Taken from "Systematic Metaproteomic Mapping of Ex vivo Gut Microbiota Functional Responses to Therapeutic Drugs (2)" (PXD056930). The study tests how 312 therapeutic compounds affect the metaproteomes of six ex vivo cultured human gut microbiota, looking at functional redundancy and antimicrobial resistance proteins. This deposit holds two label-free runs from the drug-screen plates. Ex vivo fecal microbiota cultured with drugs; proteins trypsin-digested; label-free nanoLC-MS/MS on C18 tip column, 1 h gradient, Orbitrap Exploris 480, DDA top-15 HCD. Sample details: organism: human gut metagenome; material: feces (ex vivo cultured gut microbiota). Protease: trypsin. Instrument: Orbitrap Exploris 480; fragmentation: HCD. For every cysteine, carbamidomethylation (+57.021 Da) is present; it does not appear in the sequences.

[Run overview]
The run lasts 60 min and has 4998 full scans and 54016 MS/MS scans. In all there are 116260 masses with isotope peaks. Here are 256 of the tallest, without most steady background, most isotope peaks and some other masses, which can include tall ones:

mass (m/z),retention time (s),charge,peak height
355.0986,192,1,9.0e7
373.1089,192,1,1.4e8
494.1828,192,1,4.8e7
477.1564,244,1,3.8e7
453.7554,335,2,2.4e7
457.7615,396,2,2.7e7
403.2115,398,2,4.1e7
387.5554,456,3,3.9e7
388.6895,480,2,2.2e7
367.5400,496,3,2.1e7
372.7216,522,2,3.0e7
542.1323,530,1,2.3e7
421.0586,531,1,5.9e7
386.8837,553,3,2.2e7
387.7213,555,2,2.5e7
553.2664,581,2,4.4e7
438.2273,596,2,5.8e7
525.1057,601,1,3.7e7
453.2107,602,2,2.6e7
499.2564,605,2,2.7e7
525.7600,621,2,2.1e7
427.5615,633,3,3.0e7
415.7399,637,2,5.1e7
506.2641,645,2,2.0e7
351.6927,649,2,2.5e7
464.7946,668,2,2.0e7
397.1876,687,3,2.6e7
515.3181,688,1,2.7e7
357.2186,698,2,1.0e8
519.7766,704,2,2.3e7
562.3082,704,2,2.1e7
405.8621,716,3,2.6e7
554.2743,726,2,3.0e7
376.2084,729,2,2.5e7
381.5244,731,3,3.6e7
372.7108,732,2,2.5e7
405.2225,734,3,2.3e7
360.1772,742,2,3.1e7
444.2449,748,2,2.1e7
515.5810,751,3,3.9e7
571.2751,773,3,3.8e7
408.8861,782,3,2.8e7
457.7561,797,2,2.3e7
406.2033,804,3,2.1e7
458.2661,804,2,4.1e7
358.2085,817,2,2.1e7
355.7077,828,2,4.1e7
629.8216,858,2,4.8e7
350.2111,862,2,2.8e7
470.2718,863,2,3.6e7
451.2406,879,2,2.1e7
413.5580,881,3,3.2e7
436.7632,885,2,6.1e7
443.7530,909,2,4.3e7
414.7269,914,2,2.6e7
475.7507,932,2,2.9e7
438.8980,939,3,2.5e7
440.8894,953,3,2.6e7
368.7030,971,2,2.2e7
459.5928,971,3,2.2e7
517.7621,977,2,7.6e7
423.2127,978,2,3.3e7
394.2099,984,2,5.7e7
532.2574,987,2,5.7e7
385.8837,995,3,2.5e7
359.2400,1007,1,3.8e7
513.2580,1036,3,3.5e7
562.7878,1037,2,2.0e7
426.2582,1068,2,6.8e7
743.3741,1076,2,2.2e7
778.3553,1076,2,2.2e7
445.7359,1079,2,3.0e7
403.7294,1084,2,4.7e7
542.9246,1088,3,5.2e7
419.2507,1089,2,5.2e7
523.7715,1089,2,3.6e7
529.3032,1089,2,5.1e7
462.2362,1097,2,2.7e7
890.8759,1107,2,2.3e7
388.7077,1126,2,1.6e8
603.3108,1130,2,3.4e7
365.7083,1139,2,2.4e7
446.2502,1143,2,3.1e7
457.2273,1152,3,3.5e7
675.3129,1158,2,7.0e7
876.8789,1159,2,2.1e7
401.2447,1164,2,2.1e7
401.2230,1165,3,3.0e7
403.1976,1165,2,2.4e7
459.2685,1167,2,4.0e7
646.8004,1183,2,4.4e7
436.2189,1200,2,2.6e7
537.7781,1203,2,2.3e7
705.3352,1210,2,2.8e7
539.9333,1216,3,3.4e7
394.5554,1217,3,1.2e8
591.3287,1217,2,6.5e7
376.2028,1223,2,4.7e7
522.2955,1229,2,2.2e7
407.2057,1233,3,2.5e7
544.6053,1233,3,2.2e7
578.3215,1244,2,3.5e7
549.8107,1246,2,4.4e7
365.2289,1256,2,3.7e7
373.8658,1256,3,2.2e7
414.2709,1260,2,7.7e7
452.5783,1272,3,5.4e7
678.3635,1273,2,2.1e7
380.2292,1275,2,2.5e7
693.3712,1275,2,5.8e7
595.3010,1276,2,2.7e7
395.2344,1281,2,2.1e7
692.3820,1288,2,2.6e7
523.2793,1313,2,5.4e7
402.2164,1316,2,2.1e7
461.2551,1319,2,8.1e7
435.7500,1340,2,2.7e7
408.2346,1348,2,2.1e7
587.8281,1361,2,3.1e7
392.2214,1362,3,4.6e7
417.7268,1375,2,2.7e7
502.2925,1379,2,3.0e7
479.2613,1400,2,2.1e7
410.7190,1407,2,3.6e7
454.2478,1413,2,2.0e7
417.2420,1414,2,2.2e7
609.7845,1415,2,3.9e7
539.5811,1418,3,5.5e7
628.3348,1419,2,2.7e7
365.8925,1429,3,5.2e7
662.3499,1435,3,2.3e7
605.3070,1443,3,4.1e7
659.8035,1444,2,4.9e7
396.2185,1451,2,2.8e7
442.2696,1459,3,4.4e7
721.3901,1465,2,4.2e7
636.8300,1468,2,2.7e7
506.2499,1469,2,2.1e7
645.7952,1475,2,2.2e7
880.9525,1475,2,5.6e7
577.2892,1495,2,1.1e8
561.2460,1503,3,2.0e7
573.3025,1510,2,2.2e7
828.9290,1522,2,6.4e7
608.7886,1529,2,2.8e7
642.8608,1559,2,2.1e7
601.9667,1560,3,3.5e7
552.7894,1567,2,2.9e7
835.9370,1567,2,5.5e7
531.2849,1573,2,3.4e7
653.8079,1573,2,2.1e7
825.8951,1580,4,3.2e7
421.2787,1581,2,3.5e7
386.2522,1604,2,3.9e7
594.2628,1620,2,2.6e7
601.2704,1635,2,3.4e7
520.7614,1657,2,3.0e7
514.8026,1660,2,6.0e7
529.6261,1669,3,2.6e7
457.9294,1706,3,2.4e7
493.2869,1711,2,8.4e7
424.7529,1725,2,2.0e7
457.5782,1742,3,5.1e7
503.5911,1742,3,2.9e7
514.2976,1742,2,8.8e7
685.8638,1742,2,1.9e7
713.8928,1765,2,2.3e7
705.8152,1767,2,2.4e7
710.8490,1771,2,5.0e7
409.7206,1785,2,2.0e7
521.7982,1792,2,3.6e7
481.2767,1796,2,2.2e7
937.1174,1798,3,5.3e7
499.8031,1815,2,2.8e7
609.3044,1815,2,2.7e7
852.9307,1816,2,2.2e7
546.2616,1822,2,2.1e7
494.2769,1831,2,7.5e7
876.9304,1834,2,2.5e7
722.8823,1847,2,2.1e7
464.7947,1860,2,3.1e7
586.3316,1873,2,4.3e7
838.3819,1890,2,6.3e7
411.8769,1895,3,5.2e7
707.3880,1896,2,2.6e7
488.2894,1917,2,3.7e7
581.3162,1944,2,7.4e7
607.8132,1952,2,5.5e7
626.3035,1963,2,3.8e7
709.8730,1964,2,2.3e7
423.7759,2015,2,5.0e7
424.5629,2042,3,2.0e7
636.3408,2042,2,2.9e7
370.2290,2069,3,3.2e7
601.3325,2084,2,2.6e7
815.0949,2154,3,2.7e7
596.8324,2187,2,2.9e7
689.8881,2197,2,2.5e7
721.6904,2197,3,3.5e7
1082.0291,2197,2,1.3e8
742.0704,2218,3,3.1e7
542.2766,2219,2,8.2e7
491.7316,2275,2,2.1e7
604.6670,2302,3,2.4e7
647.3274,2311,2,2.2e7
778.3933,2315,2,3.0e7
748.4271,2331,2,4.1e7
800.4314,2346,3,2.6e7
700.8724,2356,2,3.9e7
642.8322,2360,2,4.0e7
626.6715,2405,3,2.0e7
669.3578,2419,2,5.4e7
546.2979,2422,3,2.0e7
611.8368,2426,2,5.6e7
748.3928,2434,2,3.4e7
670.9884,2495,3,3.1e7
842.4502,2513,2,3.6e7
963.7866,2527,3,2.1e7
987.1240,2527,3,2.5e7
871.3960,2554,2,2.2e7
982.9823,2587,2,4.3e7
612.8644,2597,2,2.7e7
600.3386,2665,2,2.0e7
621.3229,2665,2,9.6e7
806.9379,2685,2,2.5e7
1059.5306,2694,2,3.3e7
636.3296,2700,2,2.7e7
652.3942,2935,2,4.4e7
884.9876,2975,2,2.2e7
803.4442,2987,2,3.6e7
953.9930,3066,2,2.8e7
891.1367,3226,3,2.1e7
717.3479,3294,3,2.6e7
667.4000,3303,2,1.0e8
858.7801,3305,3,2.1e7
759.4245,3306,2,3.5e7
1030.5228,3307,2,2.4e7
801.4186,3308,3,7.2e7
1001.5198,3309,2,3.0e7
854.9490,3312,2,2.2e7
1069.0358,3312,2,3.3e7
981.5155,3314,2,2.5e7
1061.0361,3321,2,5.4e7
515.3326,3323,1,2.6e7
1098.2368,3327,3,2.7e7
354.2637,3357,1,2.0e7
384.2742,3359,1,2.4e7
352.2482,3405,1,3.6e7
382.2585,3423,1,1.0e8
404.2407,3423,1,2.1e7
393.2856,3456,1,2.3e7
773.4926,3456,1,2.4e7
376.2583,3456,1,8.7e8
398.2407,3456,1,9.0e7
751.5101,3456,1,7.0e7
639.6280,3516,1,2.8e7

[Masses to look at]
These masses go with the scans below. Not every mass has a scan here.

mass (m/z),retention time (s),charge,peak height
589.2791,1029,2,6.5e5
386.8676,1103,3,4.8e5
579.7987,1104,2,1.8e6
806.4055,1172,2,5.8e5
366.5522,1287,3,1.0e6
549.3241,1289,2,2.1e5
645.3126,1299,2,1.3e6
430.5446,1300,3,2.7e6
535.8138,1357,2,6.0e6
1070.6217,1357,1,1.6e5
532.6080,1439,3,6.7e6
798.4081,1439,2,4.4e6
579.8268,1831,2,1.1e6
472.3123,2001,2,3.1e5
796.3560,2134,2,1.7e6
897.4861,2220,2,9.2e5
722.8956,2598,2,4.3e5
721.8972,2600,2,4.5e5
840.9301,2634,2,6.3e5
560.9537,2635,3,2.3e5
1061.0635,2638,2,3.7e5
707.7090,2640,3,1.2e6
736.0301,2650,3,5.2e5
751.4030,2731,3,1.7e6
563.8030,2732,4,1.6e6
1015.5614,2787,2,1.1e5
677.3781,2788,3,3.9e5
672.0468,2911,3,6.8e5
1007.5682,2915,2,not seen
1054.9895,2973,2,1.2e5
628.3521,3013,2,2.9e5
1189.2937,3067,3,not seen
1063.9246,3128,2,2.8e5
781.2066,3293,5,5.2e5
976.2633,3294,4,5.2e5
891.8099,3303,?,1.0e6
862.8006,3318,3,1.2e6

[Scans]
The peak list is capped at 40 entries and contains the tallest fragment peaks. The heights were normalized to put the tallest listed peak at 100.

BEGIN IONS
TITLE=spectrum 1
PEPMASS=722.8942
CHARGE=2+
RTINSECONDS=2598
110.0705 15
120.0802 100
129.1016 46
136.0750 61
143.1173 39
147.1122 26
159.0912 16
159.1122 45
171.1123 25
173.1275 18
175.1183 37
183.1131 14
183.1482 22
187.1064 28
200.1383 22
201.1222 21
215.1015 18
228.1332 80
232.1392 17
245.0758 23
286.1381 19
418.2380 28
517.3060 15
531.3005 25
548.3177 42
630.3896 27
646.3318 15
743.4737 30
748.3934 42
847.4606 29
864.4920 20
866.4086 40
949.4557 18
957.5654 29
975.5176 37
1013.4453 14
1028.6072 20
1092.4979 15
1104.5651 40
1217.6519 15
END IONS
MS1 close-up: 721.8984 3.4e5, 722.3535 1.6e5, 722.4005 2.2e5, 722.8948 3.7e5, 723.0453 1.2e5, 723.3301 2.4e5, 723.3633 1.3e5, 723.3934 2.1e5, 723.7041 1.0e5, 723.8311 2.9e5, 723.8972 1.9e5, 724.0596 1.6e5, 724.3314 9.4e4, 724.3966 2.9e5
Likeliest peptide: GLDEADVILVGVSR as its M+2 isotope
Certainty: highly likely, 90%
Annotated peaks: 143.1173: a2; 171.1123: b2; 175.1183: y1; 286.1381: b3; 418.2380: y4; 517.3060: y5; 630.3896: y6; 743.4737: y7; 957.5654: y9; 1028.6072: y10

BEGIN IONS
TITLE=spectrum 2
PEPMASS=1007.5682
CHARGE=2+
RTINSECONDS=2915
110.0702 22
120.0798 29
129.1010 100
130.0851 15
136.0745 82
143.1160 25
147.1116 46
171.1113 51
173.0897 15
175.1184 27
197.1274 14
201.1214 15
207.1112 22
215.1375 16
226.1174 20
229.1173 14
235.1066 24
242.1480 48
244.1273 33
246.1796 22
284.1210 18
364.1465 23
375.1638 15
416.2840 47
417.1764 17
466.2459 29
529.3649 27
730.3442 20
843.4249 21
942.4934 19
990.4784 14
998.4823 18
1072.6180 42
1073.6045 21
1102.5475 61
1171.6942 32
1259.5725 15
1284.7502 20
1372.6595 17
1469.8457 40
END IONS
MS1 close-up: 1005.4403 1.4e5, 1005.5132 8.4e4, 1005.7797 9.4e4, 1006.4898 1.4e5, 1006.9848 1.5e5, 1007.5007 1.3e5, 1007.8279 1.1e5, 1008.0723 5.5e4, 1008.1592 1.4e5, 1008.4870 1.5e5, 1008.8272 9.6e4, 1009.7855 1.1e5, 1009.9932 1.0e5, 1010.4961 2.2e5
Likeliest peptide: AVMDKGQLVSDDIIIGLVK
Certainty: almost certain, 99%
Annotated peaks: 129.1010: y1-H2O; 130.0851: y1-NH3; 143.1160: a2; 147.1116: y1; 171.1113: b2; 246.1796: y2; 375.1638: internal MDK; 416.2840: y4; 417.1764: b4; 529.3649: y5; 730.3442: b7; 843.4249: b8; 942.4934: b9; 1072.6180: y10; 1171.6942: y11; 1259.5725: b12; 1284.7502: y12; 1372.6595: b13; 1469.8457: y14

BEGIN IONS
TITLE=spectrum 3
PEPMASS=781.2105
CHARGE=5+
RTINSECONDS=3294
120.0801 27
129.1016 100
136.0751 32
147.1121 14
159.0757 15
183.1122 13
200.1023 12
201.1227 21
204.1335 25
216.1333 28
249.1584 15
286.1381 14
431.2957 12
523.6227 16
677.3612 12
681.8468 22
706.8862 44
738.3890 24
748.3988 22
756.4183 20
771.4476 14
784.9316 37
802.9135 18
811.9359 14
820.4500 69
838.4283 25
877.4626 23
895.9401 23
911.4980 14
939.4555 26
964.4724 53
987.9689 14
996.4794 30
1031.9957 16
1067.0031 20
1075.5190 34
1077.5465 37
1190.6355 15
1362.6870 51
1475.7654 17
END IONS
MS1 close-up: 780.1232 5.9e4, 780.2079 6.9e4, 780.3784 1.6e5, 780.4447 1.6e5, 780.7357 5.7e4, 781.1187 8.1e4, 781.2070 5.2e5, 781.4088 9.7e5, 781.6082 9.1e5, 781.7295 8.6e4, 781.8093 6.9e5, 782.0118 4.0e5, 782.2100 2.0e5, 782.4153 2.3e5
Likeliest peptide: ISKPTTTNKEIAQVGAISANSDAEIGDIISEAMDKVGK
Certainty: almost certain, 99%
Annotated peaks: 129.1016: y1-H2O; 147.1121: y1; 159.0757: internal SA; 183.1122: b2-H2O; 200.1023: internal AQ; 201.1227: b2; 204.1335: y2; 216.1333: internal SK; 286.1381: internal IGD; 431.2957: y4; 523.6227: b15^3; 677.3612: y6; 681.8468: y13^2; 706.8862: b13^2; 738.3890: y14^2; 748.3988: y7; 756.4183: b14^2; 784.9316: b15^2; 802.9135: y15^2; 811.9359: b16-NH3^2; 820.4500: b16^2; 838.4283: y16^2; 895.9401: y17^2; 911.4980: b18-H2O^2; 939.4555: y18^2; 964.4724: y9; 987.9689: y19-NH3^2; 996.4794: y19^2; 1031.9957: y20^2; 1067.0031: y21-NH3^2; 1075.5190: y21^2; 1077.5465: y10; 1190.6355: y11; 1362.6870: y13; 1475.7654: y14

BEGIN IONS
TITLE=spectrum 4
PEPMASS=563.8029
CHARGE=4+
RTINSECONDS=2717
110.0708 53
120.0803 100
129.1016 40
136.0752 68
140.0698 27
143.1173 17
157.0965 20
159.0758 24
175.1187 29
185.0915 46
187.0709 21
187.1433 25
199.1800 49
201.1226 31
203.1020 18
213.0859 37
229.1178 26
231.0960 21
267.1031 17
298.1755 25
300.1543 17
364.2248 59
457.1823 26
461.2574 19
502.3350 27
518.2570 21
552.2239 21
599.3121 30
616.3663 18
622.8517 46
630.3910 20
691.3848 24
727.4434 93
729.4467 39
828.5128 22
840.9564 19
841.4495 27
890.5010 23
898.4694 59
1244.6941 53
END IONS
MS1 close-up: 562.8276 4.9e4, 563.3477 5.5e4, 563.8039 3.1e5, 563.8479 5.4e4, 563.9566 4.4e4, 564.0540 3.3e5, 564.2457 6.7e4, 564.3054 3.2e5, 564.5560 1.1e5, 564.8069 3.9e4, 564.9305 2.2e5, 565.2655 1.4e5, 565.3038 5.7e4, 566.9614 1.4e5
Likeliest peptide: ETLLDAVEHPEKYPQLTIR
Certainty: almost certain, 99%
Annotated peaks: 110.0708: imm(H); 136.0752: imm(Y); 159.0758: internal DA-CO; 175.1187: y1; 187.0709: internal DA; 201.1226: internal LD-CO; 203.1020: a2; 213.0859: b2-H2O; 229.1178: internal LD; 231.0960: b2; 300.1543: internal LDA; 364.2248: y6^2; 461.2574: y11^3; 502.3350: y4; 518.2570: internal PEKY; 599.3121: y15^3; 622.8517: y10^2; 630.3910: y5; 691.3848: y11^2; 727.4434: y6; 840.9564: y14^2; 890.5010: y7; 898.4694: y15^2; 1244.6941: y10

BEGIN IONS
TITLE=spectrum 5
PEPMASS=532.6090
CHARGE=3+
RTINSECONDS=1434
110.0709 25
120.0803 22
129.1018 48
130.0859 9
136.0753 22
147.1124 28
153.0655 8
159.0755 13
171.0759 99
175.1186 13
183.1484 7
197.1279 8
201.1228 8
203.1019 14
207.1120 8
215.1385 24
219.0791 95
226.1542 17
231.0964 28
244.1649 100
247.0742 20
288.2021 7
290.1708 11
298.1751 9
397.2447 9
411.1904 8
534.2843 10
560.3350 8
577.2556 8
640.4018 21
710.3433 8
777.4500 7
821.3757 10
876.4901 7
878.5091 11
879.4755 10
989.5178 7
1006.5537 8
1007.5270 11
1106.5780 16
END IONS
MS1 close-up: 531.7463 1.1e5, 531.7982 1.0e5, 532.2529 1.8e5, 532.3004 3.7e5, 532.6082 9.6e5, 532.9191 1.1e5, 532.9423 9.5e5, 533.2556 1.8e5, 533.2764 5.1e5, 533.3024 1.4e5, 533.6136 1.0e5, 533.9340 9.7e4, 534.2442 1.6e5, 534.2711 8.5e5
Likeliest peptide: DMTEIQTHPTVVPK
Certainty: almost certain, 99%
Annotated peaks: 110.0709: imm(H); 129.1018: y1-H2O; 130.0859: y1-NH3; 147.1124: y1; 197.1279: internal VP; 201.1228: internal TV; 203.1019: internal TE-CO; 219.0791: a2; 226.1542: y2-H2O; 231.0964: internal TE; 244.1649: y2; 247.0742: b2; 298.1751: internal PTV; 397.2447: internal PTVV; 640.4018: y6; 878.5091: y8

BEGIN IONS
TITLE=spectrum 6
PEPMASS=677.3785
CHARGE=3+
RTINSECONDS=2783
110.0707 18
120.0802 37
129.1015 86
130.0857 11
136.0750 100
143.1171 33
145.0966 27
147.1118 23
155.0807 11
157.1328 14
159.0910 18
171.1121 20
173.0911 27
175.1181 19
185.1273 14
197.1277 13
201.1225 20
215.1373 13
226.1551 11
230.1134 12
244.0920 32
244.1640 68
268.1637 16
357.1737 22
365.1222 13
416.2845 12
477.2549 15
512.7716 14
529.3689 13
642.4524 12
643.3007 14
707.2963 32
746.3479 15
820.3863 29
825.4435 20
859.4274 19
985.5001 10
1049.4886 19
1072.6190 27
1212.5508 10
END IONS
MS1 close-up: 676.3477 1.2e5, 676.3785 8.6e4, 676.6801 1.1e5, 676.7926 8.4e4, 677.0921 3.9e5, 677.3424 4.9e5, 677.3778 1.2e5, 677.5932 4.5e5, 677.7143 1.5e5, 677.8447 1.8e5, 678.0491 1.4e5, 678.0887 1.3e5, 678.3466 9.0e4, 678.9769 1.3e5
Against scan 2, the neutral mass is about 15.99 Da heavier. Shared peaks include that scan's b2, y1, y4, y5 and y10. Shifted by that mass: scan 2's b7 to 746.3479, b8 to 859.4274.
Likeliest peptide: AVM[+15.9949]DKGQLVSDDIIIGLVK
Certainty: highly likely, 90%
Annotated peaks: 129.1015: y1-H2O; 130.0857: y1-NH3; 143.1171: a2; 147.1118: y1; 171.1121: b2; 416.2845: y4; 529.3689: y5; 642.4524: y6; 746.3479: b7; 859.4274: b8; 1072.6190: y10
Likely interfering peptide: ATLKPEGQQALDQLYTQLSNM[+15.9949]DPK (4+), giving 173.0911: b2; 244.1640: y2; 707.2963: y6; 820.3863: y7; 825.4435: b8; 1049.4886: y9; 1212.5508: y10

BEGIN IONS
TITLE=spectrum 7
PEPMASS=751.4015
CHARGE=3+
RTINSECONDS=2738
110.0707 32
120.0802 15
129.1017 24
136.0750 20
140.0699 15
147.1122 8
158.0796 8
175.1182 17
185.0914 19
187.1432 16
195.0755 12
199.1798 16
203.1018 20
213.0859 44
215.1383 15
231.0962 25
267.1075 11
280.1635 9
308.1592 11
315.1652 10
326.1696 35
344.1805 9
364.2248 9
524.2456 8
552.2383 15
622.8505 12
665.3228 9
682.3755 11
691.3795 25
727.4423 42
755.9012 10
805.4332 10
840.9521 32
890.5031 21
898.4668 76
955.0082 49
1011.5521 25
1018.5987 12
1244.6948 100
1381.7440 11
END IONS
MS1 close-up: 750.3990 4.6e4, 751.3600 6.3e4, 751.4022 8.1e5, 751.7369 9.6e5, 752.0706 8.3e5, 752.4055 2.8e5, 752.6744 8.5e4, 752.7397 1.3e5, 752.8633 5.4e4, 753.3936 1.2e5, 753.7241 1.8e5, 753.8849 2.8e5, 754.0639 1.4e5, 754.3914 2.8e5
Same neutral mass as scan 4, at another charge and at about the same time. The peaks in common include scan 4's y6, y6^2, y7, y10, y10^2, y11^2, y14^2 and y15^2.
Likeliest peptide: ETLLDAVEHPEKYPQLTIR
Certainty: almost certain, 99%
Annotated peaks: 110.0707: imm(H); 136.0750: imm(Y); 175.1182: y1; 187.1432: internal TL-CO; 203.1018: a2; 213.0859: b2-H2O; 215.1383: internal TL; 231.0962: b2; 267.1075: internal EH; 326.1696: b3-H2O; 344.1805: b3; 364.2248: y6^2; 622.8505: y10^2; 682.3755: y11-H2O^2; 691.3795: y11^2; 727.4423: y6; 755.9012: y12^2; 805.4332: y13^2; 840.9521: y14^2; 890.5031: y7; 898.4668: y15^2; 955.0082: y16^2; 1011.5521: y17^2; 1018.5987: y8; 1244.6948: y10; 1381.7440: y11

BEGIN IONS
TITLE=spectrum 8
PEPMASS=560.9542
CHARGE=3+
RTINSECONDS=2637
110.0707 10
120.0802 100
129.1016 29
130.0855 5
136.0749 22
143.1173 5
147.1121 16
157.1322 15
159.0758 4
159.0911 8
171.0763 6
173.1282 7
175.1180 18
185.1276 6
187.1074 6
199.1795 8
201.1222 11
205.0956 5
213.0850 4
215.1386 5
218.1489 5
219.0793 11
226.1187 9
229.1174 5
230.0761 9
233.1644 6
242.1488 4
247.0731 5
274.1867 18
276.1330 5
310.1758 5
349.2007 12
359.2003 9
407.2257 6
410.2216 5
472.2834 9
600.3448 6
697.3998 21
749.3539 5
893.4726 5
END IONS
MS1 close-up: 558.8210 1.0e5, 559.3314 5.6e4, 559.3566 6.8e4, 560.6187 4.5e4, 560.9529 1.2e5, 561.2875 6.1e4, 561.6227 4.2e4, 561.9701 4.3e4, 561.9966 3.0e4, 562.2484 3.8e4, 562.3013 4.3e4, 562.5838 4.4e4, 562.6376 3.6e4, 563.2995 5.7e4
Likeliest peptide: FSFQNAAAFPQLPSR
Certainty: highly likely, 90%
Annotated peaks: 120.0802: imm(F); 175.1180: y1; 349.2007: y6^2; 359.2003: y3; 472.2834: y4; 600.3448: y5; 697.3998: y6

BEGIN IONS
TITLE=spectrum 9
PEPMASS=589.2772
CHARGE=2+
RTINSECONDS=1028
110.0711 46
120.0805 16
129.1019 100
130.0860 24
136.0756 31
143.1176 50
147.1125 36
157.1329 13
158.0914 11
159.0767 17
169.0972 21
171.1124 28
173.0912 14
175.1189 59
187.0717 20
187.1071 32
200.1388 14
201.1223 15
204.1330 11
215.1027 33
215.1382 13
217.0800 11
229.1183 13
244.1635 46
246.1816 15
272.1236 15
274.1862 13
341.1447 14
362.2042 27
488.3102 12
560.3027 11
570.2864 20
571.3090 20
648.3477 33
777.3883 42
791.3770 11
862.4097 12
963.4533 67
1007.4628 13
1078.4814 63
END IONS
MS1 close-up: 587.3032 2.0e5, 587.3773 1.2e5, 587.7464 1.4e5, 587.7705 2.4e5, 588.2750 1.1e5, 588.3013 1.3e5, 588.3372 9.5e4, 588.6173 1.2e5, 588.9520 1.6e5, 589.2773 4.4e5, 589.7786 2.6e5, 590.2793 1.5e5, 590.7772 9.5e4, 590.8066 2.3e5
Likeliest peptide: VDGEECTIVR
Certainty: almost certain, 99%
Annotated peaks: 158.0914: y1-NH3; 175.1189: y1; 187.1071: a2; 215.1027: b2; 272.1236: b3; 274.1862: y2; 648.3477: y5; 777.3883: y6; 963.4533: y8; 1078.4814: y9

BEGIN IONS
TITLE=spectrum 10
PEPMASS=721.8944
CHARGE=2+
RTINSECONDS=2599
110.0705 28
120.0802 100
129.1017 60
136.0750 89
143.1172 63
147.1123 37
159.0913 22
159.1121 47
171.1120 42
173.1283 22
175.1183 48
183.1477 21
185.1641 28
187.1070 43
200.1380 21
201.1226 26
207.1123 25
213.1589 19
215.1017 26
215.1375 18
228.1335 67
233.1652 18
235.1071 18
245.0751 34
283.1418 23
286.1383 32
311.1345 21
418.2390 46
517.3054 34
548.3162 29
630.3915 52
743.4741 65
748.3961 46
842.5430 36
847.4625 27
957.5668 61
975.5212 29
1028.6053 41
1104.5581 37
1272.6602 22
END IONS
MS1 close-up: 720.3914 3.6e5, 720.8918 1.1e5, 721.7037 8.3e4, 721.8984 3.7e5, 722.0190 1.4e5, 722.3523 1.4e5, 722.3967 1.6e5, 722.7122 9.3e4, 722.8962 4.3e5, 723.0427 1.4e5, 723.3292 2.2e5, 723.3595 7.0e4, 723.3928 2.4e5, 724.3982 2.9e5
Likeliest peptide: GLDEADVILVGVSR
Certainty: almost certain, 99%
Annotated peaks: 143.1172: a2; 171.1120: b2; 175.1183: y1; 286.1383: b3; 418.2390: y4; 517.3054: y5; 630.3915: y6; 743.4741: y7; 842.5430: y8; 957.5668: y9; 1028.6053: y10

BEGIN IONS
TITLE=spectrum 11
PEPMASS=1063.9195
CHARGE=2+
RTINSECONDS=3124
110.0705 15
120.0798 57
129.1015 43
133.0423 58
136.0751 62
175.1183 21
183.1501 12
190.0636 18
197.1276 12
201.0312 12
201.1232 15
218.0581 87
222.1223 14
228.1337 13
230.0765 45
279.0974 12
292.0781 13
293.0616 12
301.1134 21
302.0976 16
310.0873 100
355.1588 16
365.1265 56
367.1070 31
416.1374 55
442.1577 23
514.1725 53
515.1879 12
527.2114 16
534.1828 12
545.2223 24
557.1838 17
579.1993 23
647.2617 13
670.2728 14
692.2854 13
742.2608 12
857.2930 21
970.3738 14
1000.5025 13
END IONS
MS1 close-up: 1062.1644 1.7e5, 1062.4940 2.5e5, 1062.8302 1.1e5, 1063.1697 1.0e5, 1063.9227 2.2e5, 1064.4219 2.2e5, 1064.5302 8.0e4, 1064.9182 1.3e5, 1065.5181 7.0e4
Likeliest peptide: NDADYYDIVGDESGVFGCM
Certainty: almost certain, 99%
Annotated peaks: 120.0798: imm(F); 133.0423: imm(C(cam)); 136.0751: imm(Y); 190.0636: internal GC-CO; 218.0581: internal GC; 230.0765: b2; 279.0974: internal DY; 292.0781: y2-H2O; 301.1134: b3; 302.0976: internal DAD; 310.0873: y2; 365.1265: internal FGC; 367.1070: y3; 416.1374: b4; 442.1577: internal DYY; 514.1725: y4; 557.1838: internal DYYD; 579.1993: b5; 670.2728: y6; 742.2608: b6; 857.2930: b7; 970.3738: b8

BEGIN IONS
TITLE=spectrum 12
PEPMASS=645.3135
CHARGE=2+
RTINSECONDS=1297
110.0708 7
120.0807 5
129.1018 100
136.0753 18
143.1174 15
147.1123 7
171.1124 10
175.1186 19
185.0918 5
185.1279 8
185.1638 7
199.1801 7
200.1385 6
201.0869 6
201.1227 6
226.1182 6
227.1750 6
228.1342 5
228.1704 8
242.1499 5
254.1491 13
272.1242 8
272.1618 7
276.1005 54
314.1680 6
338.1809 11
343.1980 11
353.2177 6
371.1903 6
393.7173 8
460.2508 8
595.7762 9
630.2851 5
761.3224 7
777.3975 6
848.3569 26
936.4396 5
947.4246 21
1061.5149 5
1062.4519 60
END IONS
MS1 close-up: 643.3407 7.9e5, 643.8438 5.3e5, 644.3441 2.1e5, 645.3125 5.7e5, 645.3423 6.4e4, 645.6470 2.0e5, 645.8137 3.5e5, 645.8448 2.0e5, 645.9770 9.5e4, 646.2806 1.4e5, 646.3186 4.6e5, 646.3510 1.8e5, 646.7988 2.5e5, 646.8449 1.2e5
Likeliest peptide: VKDVSMYEYR
Certainty: almost certain, 99%
Annotated peaks: 136.0753: imm(Y); 175.1186: y1; 228.1704: b2; 338.1809: y2; 343.1980: b3; 595.7762: y9^2; 630.2851: y4; 761.3224: y5; 848.3569: y6; 947.4246: y7; 1062.4519: y8

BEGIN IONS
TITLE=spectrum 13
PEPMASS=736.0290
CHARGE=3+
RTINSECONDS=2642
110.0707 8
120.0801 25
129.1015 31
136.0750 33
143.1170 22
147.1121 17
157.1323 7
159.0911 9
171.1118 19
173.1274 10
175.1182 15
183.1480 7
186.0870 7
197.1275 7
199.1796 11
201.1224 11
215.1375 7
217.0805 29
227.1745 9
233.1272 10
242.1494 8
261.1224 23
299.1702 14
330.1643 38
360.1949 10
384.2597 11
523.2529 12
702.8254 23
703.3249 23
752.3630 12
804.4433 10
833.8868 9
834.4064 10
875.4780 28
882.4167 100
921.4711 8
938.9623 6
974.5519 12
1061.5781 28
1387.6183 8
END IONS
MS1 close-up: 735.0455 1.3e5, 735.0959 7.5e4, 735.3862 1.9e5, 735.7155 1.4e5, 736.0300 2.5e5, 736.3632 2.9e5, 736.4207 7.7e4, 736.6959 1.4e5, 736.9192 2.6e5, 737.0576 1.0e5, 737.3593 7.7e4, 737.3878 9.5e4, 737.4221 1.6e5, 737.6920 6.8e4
Likeliest peptide: TDLLPYVPFDAERAEENAR
Certainty: almost certain, 99%
Annotated peaks: 120.0801: imm(F); 136.0750: imm(Y); 175.1182: y1; 186.0870: internal NA; 197.1275: internal VP; 199.1796: internal LL-CO; 217.0805: b2; 227.1745: internal LL; 233.1272: internal PY-CO; 261.1224: internal PY; 330.1643: b3; 360.1949: y3; 523.2529: y9^2; 702.8254: y12^2; 703.3249: y12^2 13C; 752.3630: y13^2; 833.8868: y14^2; 882.4167: y15^2; 938.9623: y16^2; 1387.6183: y12-NH3

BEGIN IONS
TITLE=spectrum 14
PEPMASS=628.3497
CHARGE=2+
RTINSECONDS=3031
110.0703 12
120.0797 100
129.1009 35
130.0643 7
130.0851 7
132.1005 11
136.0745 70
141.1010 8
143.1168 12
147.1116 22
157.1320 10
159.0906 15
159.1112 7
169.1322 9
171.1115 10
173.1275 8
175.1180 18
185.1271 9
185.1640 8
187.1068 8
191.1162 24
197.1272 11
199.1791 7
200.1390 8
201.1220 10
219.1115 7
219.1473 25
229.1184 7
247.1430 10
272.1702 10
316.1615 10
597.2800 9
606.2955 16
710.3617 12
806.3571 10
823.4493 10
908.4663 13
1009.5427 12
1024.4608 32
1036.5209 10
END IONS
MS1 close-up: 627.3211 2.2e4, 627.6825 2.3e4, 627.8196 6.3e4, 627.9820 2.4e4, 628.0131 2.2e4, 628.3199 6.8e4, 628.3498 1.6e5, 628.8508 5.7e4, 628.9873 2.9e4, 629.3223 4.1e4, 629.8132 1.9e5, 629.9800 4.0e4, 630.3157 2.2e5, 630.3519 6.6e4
Likeliest peptide: VFSVLLSDFTK
Certainty: almost certain, 99%
Annotated peaks: 120.0797: imm(F); 129.1009: y1-H2O; 130.0851: y1-NH3; 147.1116: y1; 219.1473: a2; 247.1430: b2; 316.1615: b3-H2O; 597.2800: y5; 710.3617: y6; 823.4493: y7; 1009.5427: y9

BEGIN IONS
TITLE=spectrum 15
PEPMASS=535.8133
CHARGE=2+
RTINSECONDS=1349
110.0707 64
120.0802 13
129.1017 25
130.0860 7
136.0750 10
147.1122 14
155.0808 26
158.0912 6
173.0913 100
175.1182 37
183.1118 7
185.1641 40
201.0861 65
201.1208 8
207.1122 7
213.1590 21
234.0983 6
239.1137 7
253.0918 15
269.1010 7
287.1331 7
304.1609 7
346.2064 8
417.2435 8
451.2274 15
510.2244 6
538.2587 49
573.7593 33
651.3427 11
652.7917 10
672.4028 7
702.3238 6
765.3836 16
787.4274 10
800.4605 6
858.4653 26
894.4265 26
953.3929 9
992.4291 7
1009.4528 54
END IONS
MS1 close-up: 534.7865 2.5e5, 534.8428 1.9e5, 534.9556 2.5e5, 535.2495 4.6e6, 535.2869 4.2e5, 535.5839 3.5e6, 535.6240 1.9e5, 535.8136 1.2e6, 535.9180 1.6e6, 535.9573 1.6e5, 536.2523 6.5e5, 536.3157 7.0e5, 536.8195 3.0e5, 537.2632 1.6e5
Likeliest peptide: VLADAAIAAGAK
Certainty: almost certain, 99%
Annotated peaks: 129.1017: y1-H2O; 130.0860: y1-NH3; 147.1122: y1; 185.1641: a2; 201.1208: y2-NH3; 213.1590: b2; 346.2064: y4; 417.2435: y5; 672.4028: y8; 787.4274: y9; 858.4653: y10
Likely interfering peptide: AEVGTHDENISFER (3+), giving 175.1182: y1; 201.0861: b2; 304.1609: y2; 451.2274: y3; 538.2587: y4; 651.3427: y5; 765.3836: y6; 894.4265: y7; 953.3929: b9; 1009.4528: y8

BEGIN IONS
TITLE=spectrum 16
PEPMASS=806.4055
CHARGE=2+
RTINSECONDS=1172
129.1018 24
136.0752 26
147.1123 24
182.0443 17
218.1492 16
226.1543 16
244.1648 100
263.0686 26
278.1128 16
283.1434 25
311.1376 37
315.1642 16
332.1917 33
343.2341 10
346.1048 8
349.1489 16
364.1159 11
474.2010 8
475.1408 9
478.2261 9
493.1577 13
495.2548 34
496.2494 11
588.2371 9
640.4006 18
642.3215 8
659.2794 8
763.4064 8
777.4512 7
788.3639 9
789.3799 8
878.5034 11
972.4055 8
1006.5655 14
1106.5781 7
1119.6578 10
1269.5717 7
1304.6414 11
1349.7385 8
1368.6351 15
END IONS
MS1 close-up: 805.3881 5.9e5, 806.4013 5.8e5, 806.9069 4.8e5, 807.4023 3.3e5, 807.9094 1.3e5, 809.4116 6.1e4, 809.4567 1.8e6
Relative to scan 5, the neutral mass is about 15.99 Da heavier. Shared peaks include scan 5's y1, y2, y6 and y8. Moved by the same mass: scan 5's b2 to 263.0686.
Likeliest peptide: DM[+15.9949]TEIQTHPTVVPK
Certainty: almost certain, 99%
Annotated peaks: 129.1018: y1-H2O; 147.1123: y1; 226.1543: y2-H2O; 244.1648: y2; 263.0686: b2; 343.2341: y3; 346.1048: b3-H2O; 364.1159: b3; 493.1577: b4; 588.2371: b5-H2O; 640.4006: y6; 777.4512: y7; 878.5034: y8; 972.4055: b8; 1006.5655: y9; 1119.6578: y10; 1269.5717: b11; 1304.6414: b12-CH4SO; 1349.7385: y12; 1368.6351: b12

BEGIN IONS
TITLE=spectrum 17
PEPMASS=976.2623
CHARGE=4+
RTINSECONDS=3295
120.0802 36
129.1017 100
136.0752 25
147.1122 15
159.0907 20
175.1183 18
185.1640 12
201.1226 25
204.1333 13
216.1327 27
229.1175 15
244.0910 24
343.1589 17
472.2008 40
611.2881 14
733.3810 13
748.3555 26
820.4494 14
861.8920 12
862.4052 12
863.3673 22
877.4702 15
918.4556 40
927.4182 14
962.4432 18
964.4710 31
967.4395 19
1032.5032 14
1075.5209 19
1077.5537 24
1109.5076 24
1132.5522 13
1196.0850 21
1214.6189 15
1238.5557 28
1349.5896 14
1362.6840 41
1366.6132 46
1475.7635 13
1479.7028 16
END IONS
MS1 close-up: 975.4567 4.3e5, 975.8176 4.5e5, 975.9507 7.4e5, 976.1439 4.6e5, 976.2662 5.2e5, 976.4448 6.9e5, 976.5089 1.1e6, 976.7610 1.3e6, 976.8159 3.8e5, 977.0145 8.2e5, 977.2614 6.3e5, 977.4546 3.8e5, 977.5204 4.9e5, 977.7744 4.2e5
The same neutral mass as scan 3, at another charge and at about the same time. Recurring here: scan 3's b16^2, y1, y2, y9, y10, y13, y14 and y21^2.
Likeliest peptide: ISKPTTTNKEIAQVGAISANSDAEIGDIISEAMDKVGK
Certainty: highly likely, 90%
Annotated peaks: 129.1017: y1-H2O; 147.1122: y1; 201.1226: b2; 204.1333: y2; 820.4494: b16^2; 964.4710: y9; 1075.5209: y21^2; 1077.5537: y10; 1196.0850: y24^2; 1362.6840: y13; 1475.7635: y14

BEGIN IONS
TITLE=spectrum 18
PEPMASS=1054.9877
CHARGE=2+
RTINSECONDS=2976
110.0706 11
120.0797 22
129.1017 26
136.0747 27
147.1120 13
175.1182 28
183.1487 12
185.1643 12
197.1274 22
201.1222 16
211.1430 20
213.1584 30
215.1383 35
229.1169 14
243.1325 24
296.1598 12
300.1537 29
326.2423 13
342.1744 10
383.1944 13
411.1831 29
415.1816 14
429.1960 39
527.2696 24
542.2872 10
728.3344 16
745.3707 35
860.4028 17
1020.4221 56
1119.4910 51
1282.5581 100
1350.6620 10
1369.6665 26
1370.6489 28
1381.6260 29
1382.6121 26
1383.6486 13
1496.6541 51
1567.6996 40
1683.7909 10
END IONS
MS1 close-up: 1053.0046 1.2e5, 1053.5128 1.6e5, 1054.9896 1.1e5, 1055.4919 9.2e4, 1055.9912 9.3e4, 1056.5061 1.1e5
Likeliest peptide: ELADLADVYVCDAFGSAHR
Certainty: almost certain, 99%
Annotated peaks: 110.0706: imm(H); 120.0797: imm(F); 136.0747: imm(Y); 175.1182: y1; 201.1222: internal DL-CO; 215.1383: a2; 229.1169: internal DL; 243.1325: b2; 296.1598: b3-H2O; 300.1537: internal LAD; 411.1831: b4-H2O; 415.1816: internal DLAD; 429.1960: b4; 527.2696: y5; 542.2872: b5; 728.3344: b7; 745.3707: y7; 860.4028: y8; 1020.4221: y9; 1119.4910: y10; 1282.5581: y11; 1381.6260: y12; 1496.6541: y13; 1567.6996: y14

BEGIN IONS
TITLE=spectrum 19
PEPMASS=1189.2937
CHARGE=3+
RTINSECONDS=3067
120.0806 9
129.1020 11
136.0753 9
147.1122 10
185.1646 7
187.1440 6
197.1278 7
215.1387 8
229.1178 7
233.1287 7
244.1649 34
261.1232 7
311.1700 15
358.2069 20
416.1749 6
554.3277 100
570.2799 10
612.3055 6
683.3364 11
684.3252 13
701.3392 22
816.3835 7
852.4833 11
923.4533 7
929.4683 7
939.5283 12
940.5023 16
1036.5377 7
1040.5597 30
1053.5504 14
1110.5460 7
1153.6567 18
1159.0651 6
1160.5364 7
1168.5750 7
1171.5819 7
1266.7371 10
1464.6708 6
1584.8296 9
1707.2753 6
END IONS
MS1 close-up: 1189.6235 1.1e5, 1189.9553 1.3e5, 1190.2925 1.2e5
Likeliest peptide: TIATENAPAAIGPYVQGVDLGNM[+15.9949]IITSGQIPVNPK
Certainty: highly likely, 90%
Annotated peaks: 129.1020: y1-H2O; 136.0753: imm(Y); 147.1122: y1; 187.1440: a2; 197.1278: b2-H2O; 215.1387: b2; 229.1178: internal DL; 233.1287: internal PY-CO; 244.1649: y2; 261.1232: internal PY; 311.1700: internal PVN; 358.2069: y3; 416.1749: internal ATEN; 554.3277: y5; 612.3055: b6-H2O; 683.3364: b7-H2O; 684.3252: b7-NH3; 701.3392: b7; 852.4833: y8; 923.4533: b10-NH3; 939.5283: y9; 1036.5377: b11-NH3; 1040.5597: y10; 1053.5504: b11; 1153.6567: y11; 1266.7371: y12; 1584.8296: y15

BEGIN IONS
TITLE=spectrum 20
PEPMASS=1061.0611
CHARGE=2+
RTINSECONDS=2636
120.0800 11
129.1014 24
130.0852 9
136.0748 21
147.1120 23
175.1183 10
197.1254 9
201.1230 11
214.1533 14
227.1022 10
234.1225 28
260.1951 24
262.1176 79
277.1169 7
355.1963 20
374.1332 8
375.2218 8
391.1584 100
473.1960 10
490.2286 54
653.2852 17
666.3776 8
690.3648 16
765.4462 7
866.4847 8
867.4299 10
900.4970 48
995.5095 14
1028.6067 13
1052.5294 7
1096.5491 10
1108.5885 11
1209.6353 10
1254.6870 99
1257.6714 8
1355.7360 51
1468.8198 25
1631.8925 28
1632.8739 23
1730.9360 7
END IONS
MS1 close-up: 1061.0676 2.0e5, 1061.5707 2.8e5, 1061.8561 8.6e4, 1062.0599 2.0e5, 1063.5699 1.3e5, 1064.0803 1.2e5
Likeliest peptide: NFEVYLTPEKPITVDDLK
Certainty: almost certain, 99%
Annotated peaks: 120.0800: imm(F); 129.1014: y1-H2O; 130.0852: y1-NH3; 136.0748: imm(Y); 147.1120: y1; 201.1230: internal TV; 227.1022: internal PE; 234.1225: a2; 260.1951: y2; 262.1176: b2; 277.1169: internal FE; 355.1963: internal PEK; 374.1332: b3-NH3; 375.2218: y3; 391.1584: b3; 473.1960: b4-NH3; 490.2286: b4; 653.2852: b5; 666.3776: internal PEKPIT; 690.3648: y6; 867.4299: b7; 900.4970: y8; 995.5095: y17-NH3^2; 1028.6067: y9; 1052.5294: precursor-NH3^2; 1254.6870: y11; 1355.7360: y12; 1468.8198: y13; 1730.9360: y15

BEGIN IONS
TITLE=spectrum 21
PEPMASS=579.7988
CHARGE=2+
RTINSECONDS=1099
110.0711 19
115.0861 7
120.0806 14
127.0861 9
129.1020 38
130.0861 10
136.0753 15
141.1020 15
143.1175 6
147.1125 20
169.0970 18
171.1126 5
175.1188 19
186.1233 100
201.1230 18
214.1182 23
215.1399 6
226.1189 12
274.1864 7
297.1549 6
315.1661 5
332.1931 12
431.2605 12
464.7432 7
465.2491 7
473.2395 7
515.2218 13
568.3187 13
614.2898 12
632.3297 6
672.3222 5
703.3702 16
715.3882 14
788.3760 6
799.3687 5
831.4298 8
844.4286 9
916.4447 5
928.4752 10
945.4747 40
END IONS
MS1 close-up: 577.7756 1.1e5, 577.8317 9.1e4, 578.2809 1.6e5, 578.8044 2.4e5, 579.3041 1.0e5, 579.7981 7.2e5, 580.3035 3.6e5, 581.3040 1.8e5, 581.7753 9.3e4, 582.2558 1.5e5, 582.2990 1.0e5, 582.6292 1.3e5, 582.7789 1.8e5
Likeliest peptide: NVTEFHVGQK
Certainty: almost certain, 99%
Annotated peaks: 110.0711: imm(H); 120.0806: imm(F); 129.1020: y1-H2O; 130.0861: y1-NH3; 147.1125: y1; 186.1233: a2; 201.1230: internal VT; 214.1182: b2; 297.1549: b3-H2O; 315.1661: b3; 332.1931: y3; 431.2605: y4; 473.2395: y8^2; 515.2218: internal TEFH; 568.3187: y5; 715.3882: y6; 844.4286: y7; 945.4747: y8

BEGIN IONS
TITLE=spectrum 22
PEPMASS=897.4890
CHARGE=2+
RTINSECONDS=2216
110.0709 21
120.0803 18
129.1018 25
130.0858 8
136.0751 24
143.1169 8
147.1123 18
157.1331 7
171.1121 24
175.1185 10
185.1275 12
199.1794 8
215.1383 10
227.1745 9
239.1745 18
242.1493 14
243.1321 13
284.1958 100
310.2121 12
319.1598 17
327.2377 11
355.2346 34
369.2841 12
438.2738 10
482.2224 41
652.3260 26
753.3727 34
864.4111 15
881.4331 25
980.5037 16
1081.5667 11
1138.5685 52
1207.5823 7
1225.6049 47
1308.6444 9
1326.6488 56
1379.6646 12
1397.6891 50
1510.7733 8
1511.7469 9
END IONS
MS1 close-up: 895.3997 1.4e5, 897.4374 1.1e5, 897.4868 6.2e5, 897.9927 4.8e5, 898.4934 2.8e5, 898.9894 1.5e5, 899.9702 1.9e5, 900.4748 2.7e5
Likeliest peptide: IGLLATSGTVQTGIYGDK
Certainty: almost certain, 99%
Annotated peaks: 129.1018: y1-H2O; 130.0858: y1-NH3; 136.0751: imm(Y); 143.1169: a2; 147.1123: y1; 157.1331: internal LA-CO; 171.1121: b2; 185.1275: internal LA; 199.1794: internal LL-CO; 227.1745: internal LL; 284.1958: b3; 319.1598: y3; 355.2346: internal GLLA; 482.2224: y4; 652.3260: y6; 753.3727: y7; 864.4111: y8-NH3; 881.4331: y8; 980.5037: y9; 1138.5685: y11; 1207.5823: y12-H2O; 1225.6049: y12; 1308.6444: y13-H2O; 1326.6488: y13; 1379.6646: y14-H2O; 1397.6891: y14; 1510.7733: y15

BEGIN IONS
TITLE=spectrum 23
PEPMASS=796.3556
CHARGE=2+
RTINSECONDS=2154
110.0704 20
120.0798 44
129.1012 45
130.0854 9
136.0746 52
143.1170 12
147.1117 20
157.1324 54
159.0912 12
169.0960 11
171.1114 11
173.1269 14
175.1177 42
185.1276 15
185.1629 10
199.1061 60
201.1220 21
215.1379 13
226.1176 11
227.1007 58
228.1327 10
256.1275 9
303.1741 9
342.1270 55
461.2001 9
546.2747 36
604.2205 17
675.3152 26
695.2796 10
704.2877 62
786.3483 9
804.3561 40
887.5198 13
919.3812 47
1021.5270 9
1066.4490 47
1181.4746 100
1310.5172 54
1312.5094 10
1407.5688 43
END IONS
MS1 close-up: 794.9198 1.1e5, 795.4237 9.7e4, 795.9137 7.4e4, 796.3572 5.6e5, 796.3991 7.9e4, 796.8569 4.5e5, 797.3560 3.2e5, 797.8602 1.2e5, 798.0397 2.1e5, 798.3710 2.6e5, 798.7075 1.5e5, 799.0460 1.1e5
Likeliest peptide: ALPEDFDEEGWQR
Certainty: almost certain, 99%
Annotated peaks: 120.0798: imm(F); 157.1324: a2; 159.0912: imm(W); 175.1177: y1; 185.1276: b2; 199.1061: internal PE-CO; 227.1007: internal PE; 303.1741: y2; 342.1270: internal PED; 546.2747: y4; 604.2205: internal PEDFD; 675.3152: y5; 695.2796: y11-H2O^2; 704.2877: y11^2; 786.3483: y6-H2O; 804.3561: y6; 919.3812: y7; 1066.4490: y8; 1181.4746: y9; 1310.5172: y10; 1407.5688: y11

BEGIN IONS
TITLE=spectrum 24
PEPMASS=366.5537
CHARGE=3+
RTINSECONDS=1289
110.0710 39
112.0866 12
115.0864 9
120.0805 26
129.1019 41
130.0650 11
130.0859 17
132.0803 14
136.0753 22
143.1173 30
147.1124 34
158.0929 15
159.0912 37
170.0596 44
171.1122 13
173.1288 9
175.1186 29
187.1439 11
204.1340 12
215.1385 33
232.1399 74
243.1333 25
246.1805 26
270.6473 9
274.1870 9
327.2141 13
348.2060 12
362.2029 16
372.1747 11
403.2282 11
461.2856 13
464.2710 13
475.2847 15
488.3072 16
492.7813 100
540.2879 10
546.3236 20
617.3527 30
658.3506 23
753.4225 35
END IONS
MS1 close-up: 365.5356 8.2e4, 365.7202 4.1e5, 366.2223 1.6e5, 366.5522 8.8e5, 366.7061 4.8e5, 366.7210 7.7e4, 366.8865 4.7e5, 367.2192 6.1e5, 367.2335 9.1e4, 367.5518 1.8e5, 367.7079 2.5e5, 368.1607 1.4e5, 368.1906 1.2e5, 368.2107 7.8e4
Likeliest peptide: IGIRPTIDGR
Certainty: almost certain, 99%
Annotated peaks: 112.0866: imm(R-NH3); 143.1173: a2; 158.0929: y1-NH3; 171.1122: b2; 175.1186: y1; 232.1399: y2; 327.2141: internal GIR; 464.2710: y8^2; 492.7813: y9^2; 658.3506: y6

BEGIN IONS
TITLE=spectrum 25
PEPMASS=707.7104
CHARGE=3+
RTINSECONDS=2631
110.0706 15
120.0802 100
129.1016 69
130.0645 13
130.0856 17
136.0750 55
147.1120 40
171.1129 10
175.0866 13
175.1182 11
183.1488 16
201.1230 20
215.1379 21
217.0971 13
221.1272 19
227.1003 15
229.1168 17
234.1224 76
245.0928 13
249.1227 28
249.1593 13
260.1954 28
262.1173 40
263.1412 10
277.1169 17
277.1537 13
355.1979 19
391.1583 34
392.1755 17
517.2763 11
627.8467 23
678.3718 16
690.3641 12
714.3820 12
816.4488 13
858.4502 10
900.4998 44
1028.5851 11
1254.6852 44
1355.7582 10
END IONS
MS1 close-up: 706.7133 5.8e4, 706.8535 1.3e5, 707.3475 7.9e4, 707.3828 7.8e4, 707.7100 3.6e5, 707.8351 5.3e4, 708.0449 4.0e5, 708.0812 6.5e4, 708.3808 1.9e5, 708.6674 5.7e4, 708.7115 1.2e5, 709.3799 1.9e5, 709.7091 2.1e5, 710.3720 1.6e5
The same neutral mass as scan 20, in a different charge state and at about the same time. Shared peaks include scan 20's b2, b3, y1, y2, y6, y8, y9 and y11.
Likeliest peptide: NFEVYLTPEKPITVDDLK
Certainty: almost certain, 99%
Annotated peaks: 120.0802: imm(F); 129.1016: y1-H2O; 130.0856: y1-NH3; 136.0750: imm(Y); 147.1120: y1; 201.1230: internal TV; 215.1379: internal LT; 227.1003: internal PE; 229.1168: internal EV; 234.1224: a2; 245.0928: b2-NH3; 249.1227: internal FE-CO; 249.1593: internal YL-CO; 260.1954: y2; 262.1173: b2; 277.1169: internal FE; 277.1537: internal YL; 355.1979: internal PEK; 391.1583: b3; 627.8467: y11^2; 678.3718: y12^2; 690.3641: y6; 900.4998: y8; 1028.5851: y9; 1254.6852: y11

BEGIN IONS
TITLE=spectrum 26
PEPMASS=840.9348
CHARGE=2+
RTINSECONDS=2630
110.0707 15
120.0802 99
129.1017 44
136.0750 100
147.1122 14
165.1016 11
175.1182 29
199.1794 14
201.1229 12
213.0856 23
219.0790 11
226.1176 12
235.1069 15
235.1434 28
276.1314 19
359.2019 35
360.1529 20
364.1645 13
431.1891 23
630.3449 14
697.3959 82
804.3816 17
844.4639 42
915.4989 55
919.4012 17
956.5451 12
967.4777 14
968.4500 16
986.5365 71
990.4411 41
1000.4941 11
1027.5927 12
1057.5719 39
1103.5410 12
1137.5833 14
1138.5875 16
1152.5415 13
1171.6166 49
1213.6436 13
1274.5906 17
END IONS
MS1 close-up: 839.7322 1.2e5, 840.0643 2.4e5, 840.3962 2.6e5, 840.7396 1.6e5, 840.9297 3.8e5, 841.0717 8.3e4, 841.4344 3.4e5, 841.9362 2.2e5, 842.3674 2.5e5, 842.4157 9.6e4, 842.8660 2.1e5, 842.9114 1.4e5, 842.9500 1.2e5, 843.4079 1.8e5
The same neutral mass as scan 8, in a different charge state and at about the same time. Shared peaks include scan 8's y1, y3 and y6.
Likeliest peptide: FSFQNAAAFPQLPSR
Certainty: highly likely, 90%
Annotated peaks: 120.0802: imm(F); 175.1182: y1; 226.1176: internal PQ; 235.1069: b2; 276.1314: internal FQ; 359.2019: y3; 364.1645: b3-H2O; 697.3959: y6; 844.4639: y7; 915.4989: y8; 986.5365: y9; 1057.5719: y10; 1171.6166: y11

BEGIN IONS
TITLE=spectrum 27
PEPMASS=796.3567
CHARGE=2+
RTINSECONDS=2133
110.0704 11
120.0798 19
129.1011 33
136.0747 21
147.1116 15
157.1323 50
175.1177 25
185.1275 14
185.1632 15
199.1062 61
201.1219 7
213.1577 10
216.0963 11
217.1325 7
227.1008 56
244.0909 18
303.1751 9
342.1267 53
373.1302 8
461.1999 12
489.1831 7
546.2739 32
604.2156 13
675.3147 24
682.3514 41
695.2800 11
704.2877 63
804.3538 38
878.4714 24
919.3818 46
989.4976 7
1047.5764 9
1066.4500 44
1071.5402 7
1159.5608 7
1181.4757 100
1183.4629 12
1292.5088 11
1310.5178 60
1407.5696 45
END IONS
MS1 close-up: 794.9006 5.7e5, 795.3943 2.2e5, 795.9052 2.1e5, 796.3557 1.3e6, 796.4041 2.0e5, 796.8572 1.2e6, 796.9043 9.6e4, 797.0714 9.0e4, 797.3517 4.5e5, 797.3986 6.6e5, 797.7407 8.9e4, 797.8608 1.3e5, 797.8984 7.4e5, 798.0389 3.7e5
Same precursor as scan 23 and at about the same time. The peaks in common include that scan's y5, y6, y7, y8, y9, y10, y11 and y11^2.
Likeliest peptide: ALPEDFDEEGWQR
Certainty: almost certain, 99%
Annotated peaks: 120.0798: imm(F); 157.1323: a2; 175.1177: y1; 185.1275: b2; 199.1062: internal PE-CO; 227.1008: internal PE; 303.1751: y2; 342.1267: internal PED; 546.2739: y4; 604.2156: internal PEDFD; 675.3147: y5; 695.2800: y11-H2O^2; 704.2877: y11^2; 804.3538: y6; 919.3818: y7; 1066.4500: y8; 1181.4757: y9; 1292.5088: y10-H2O; 1310.5178: y10; 1407.5696: y11

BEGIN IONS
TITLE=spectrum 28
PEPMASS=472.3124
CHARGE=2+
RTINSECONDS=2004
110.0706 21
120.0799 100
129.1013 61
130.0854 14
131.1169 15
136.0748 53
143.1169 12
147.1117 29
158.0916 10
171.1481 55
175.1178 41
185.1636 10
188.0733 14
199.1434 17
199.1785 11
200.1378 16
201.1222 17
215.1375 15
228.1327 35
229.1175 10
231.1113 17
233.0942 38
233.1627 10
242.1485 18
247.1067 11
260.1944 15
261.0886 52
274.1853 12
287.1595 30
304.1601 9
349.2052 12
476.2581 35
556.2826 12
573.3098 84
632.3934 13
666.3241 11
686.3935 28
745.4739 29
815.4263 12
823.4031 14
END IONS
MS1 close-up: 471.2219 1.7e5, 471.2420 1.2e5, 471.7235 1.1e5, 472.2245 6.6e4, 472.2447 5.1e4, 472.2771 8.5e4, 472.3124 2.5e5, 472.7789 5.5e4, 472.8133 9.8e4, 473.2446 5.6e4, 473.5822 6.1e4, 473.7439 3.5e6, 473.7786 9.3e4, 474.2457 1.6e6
Likeliest peptide: VVLGLITTK
Certainty: almost certain, 99%
Annotated peaks: 129.1013: y1-H2O; 130.0854: y1-NH3; 147.1117: y1; 171.1481: a2; 199.1434: b2; 349.2052: y3; 632.3934: y6; 745.4739: y7

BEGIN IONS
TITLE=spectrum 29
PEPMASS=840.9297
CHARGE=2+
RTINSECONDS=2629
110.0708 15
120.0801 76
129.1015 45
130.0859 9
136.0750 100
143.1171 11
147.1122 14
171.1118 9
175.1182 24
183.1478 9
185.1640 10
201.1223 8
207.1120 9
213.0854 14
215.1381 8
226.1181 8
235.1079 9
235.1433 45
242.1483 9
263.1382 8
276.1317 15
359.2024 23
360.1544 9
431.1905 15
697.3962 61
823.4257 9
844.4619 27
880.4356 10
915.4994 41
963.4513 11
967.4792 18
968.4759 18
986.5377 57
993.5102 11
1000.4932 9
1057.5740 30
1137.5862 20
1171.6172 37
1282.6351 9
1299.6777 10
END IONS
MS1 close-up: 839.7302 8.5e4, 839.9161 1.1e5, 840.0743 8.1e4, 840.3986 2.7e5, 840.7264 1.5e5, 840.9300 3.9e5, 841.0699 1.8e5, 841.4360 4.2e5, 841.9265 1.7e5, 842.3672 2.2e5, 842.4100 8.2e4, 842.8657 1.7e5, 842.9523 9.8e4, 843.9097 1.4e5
Same neutral mass as scan 8, in a different charge state and at about the same time. Recurring here: scan 8's y1, y3 and y6.
Likeliest peptide: FSFQNAAAFPQLPSR
Certainty: almost certain, 99%
Annotated peaks: 120.0801: imm(F); 175.1182: y1; 207.1120: a2; 226.1181: internal PQ; 235.1079: b2; 242.1483: internal QL; 276.1317: internal FQ; 359.2024: y3; 697.3962: y6; 844.4619: y7; 915.4994: y8; 986.5377: y9; 1057.5740: y10; 1171.6172: y11; 1299.6777: y12

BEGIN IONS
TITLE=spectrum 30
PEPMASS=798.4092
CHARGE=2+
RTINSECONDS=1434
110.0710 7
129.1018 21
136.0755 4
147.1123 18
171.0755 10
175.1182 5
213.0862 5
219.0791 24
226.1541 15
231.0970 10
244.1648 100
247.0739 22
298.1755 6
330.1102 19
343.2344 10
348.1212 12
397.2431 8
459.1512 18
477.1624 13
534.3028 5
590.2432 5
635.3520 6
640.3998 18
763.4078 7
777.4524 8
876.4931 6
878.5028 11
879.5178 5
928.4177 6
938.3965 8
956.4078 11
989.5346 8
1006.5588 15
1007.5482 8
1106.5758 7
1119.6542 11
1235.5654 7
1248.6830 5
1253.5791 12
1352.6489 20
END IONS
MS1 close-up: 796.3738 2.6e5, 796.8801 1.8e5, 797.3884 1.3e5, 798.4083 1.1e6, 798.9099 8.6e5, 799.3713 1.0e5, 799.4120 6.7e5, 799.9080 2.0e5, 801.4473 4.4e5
The same neutral mass as scan 5, at another charge and at about the same time. The peaks in common include that scan's b2, y1, y2, y6 and y8.
Likeliest peptide: DMTEIQTHPTVVPK
Certainty: almost certain, 99%
Annotated peaks: 110.0710: imm(H); 129.1018: y1-H2O; 147.1123: y1; 213.0862: internal TE-H2O; 219.0791: a2; 226.1541: y2-H2O; 231.0970: internal TE; 244.1648: y2; 247.0739: b2; 298.1755: internal PTV; 330.1102: b3-H2O; 343.2344: y3; 348.1212: b3; 397.2431: internal PTVV; 459.1512: b4-H2O; 477.1624: b4; 590.2432: b5; 640.3998: y6; 777.4524: y7; 878.5028: y8; 928.4177: a8; 938.3965: b8-H2O; 956.4078: b8; 989.5346: y9-NH3; 1006.5588: y9; 1119.6542: y10; 1235.5654: b11-H2O; 1248.6830: y11; 1253.5791: b11; 1352.6489: b12

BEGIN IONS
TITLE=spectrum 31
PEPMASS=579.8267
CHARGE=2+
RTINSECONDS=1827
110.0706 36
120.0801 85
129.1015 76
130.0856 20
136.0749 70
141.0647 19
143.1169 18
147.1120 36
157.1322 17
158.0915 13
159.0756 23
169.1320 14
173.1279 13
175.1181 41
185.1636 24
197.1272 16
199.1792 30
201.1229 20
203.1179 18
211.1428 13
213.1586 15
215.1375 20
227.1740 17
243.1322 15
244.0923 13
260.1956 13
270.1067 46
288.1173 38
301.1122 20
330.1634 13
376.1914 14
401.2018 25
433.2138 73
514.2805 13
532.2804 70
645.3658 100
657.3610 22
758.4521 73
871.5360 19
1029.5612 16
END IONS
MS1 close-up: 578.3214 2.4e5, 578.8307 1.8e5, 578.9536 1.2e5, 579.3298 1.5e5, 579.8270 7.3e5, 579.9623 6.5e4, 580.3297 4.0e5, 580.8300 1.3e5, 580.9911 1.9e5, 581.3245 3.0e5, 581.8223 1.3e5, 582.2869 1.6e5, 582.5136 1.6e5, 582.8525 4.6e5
Likeliest peptide: ASELLLVGGGSR
Certainty: almost certain, 99%
Annotated peaks: 141.0647: b2-H2O; 158.0915: y1-NH3; 159.0756: b2; 175.1181: y1; 185.1636: internal LV-CO; 199.1792: internal LL-CO; 213.1586: internal LV; 215.1375: internal EL-CO; 227.1740: internal LL; 243.1322: internal EL; 270.1067: b3-H2O; 288.1173: b3; 330.1634: internal SEL; 376.1914: y4; 401.2018: b4; 433.2138: y5; 514.2805: b5; 532.2804: y6; 645.3658: y7; 758.4521: y8; 871.5360: y9

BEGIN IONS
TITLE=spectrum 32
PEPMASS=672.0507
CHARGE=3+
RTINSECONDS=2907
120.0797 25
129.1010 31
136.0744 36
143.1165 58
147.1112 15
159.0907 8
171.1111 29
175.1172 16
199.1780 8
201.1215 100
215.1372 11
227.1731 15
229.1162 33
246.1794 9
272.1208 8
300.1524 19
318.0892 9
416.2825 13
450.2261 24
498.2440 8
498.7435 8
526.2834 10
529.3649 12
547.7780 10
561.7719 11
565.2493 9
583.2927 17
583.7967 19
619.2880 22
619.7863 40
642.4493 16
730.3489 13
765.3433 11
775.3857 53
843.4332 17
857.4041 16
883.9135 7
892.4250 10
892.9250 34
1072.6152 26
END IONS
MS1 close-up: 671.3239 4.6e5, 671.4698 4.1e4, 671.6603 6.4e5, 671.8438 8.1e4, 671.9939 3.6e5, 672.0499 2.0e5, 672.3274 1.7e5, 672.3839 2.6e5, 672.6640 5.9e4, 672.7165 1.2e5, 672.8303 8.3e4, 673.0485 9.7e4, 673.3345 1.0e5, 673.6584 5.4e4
The same neutral mass as scan 2, at another charge and at about the same time. Recurring here: that scan's b2, b7, b8, y1, y2, y4, y5 and y10.
Likeliest peptide: AVMDKGQLVSDDIIIGLVK
Certainty: highly likely, 90%
Annotated peaks: 129.1010: y1-H2O; 143.1165: a2; 147.1112: y1; 171.1111: b2; 246.1794: y2; 318.0892: internal SDD; 416.2825: y4; 529.3649: y5; 642.4493: y6; 730.3489: b7; 843.4332: b8; 1072.6152: y10

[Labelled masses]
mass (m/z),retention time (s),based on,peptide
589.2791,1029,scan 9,VDGEECTIVR
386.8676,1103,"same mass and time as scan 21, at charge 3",NVTEFHVGQK
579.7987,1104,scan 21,NVTEFHVGQK
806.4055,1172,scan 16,DM[+15.9949]TEIQTHPTVVPK
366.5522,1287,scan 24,IGIRPTIDGR
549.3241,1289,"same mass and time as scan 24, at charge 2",IGIRPTIDGR
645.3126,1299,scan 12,VKDVSMYEYR
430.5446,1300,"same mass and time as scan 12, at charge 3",VKDVSMYEYR
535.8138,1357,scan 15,VLADAAIAAGAK
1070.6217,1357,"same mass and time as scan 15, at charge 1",VLADAAIAAGAK
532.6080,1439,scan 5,DMTEIQTHPTVVPK
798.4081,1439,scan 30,DMTEIQTHPTVVPK
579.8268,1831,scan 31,ASELLLVGGGSR
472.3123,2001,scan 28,VVLGLITTK
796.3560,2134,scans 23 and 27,ALPEDFDEEGWQR
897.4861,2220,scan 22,IGLLATSGTVQTGIYGDK
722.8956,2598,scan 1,GLDEADVILVGVSR as its M+2 isotope
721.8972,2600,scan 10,GLDEADVILVGVSR
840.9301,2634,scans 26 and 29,FSFQNAAAFPQLPSR
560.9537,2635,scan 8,FSFQNAAAFPQLPSR
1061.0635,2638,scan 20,NFEVYLTPEKPITVDDLK
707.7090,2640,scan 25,NFEVYLTPEKPITVDDLK
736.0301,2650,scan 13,TDLLPYVPFDAERAEENAR
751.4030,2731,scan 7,ETLLDAVEHPEKYPQLTIR
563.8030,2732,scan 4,ETLLDAVEHPEKYPQLTIR
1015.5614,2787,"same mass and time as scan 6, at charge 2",AVM[+15.9949]DKGQLVSDDIIIGLVK
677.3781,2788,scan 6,AVM[+15.9949]DKGQLVSDDIIIGLVK
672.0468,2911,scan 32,AVMDKGQLVSDDIIIGLVK
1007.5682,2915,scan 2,AVMDKGQLVSDDIIIGLVK
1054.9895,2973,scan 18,ELADLADVYVCDAFGSAHR
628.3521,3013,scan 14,VFSVLLSDFTK
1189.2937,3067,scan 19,TIATENAPAAIGPYVQGVDLGNM[+15.9949]IITSGQIPVNPK
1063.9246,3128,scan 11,NDADYYDIVGDESGVFGCM
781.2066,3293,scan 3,ISKPTTTNKEIAQVGAISANSDAEIGDIISEAMDKVGK
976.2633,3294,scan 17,ISKPTTTNKEIAQVGAISANSDAEIGDIISEAMDKVGK
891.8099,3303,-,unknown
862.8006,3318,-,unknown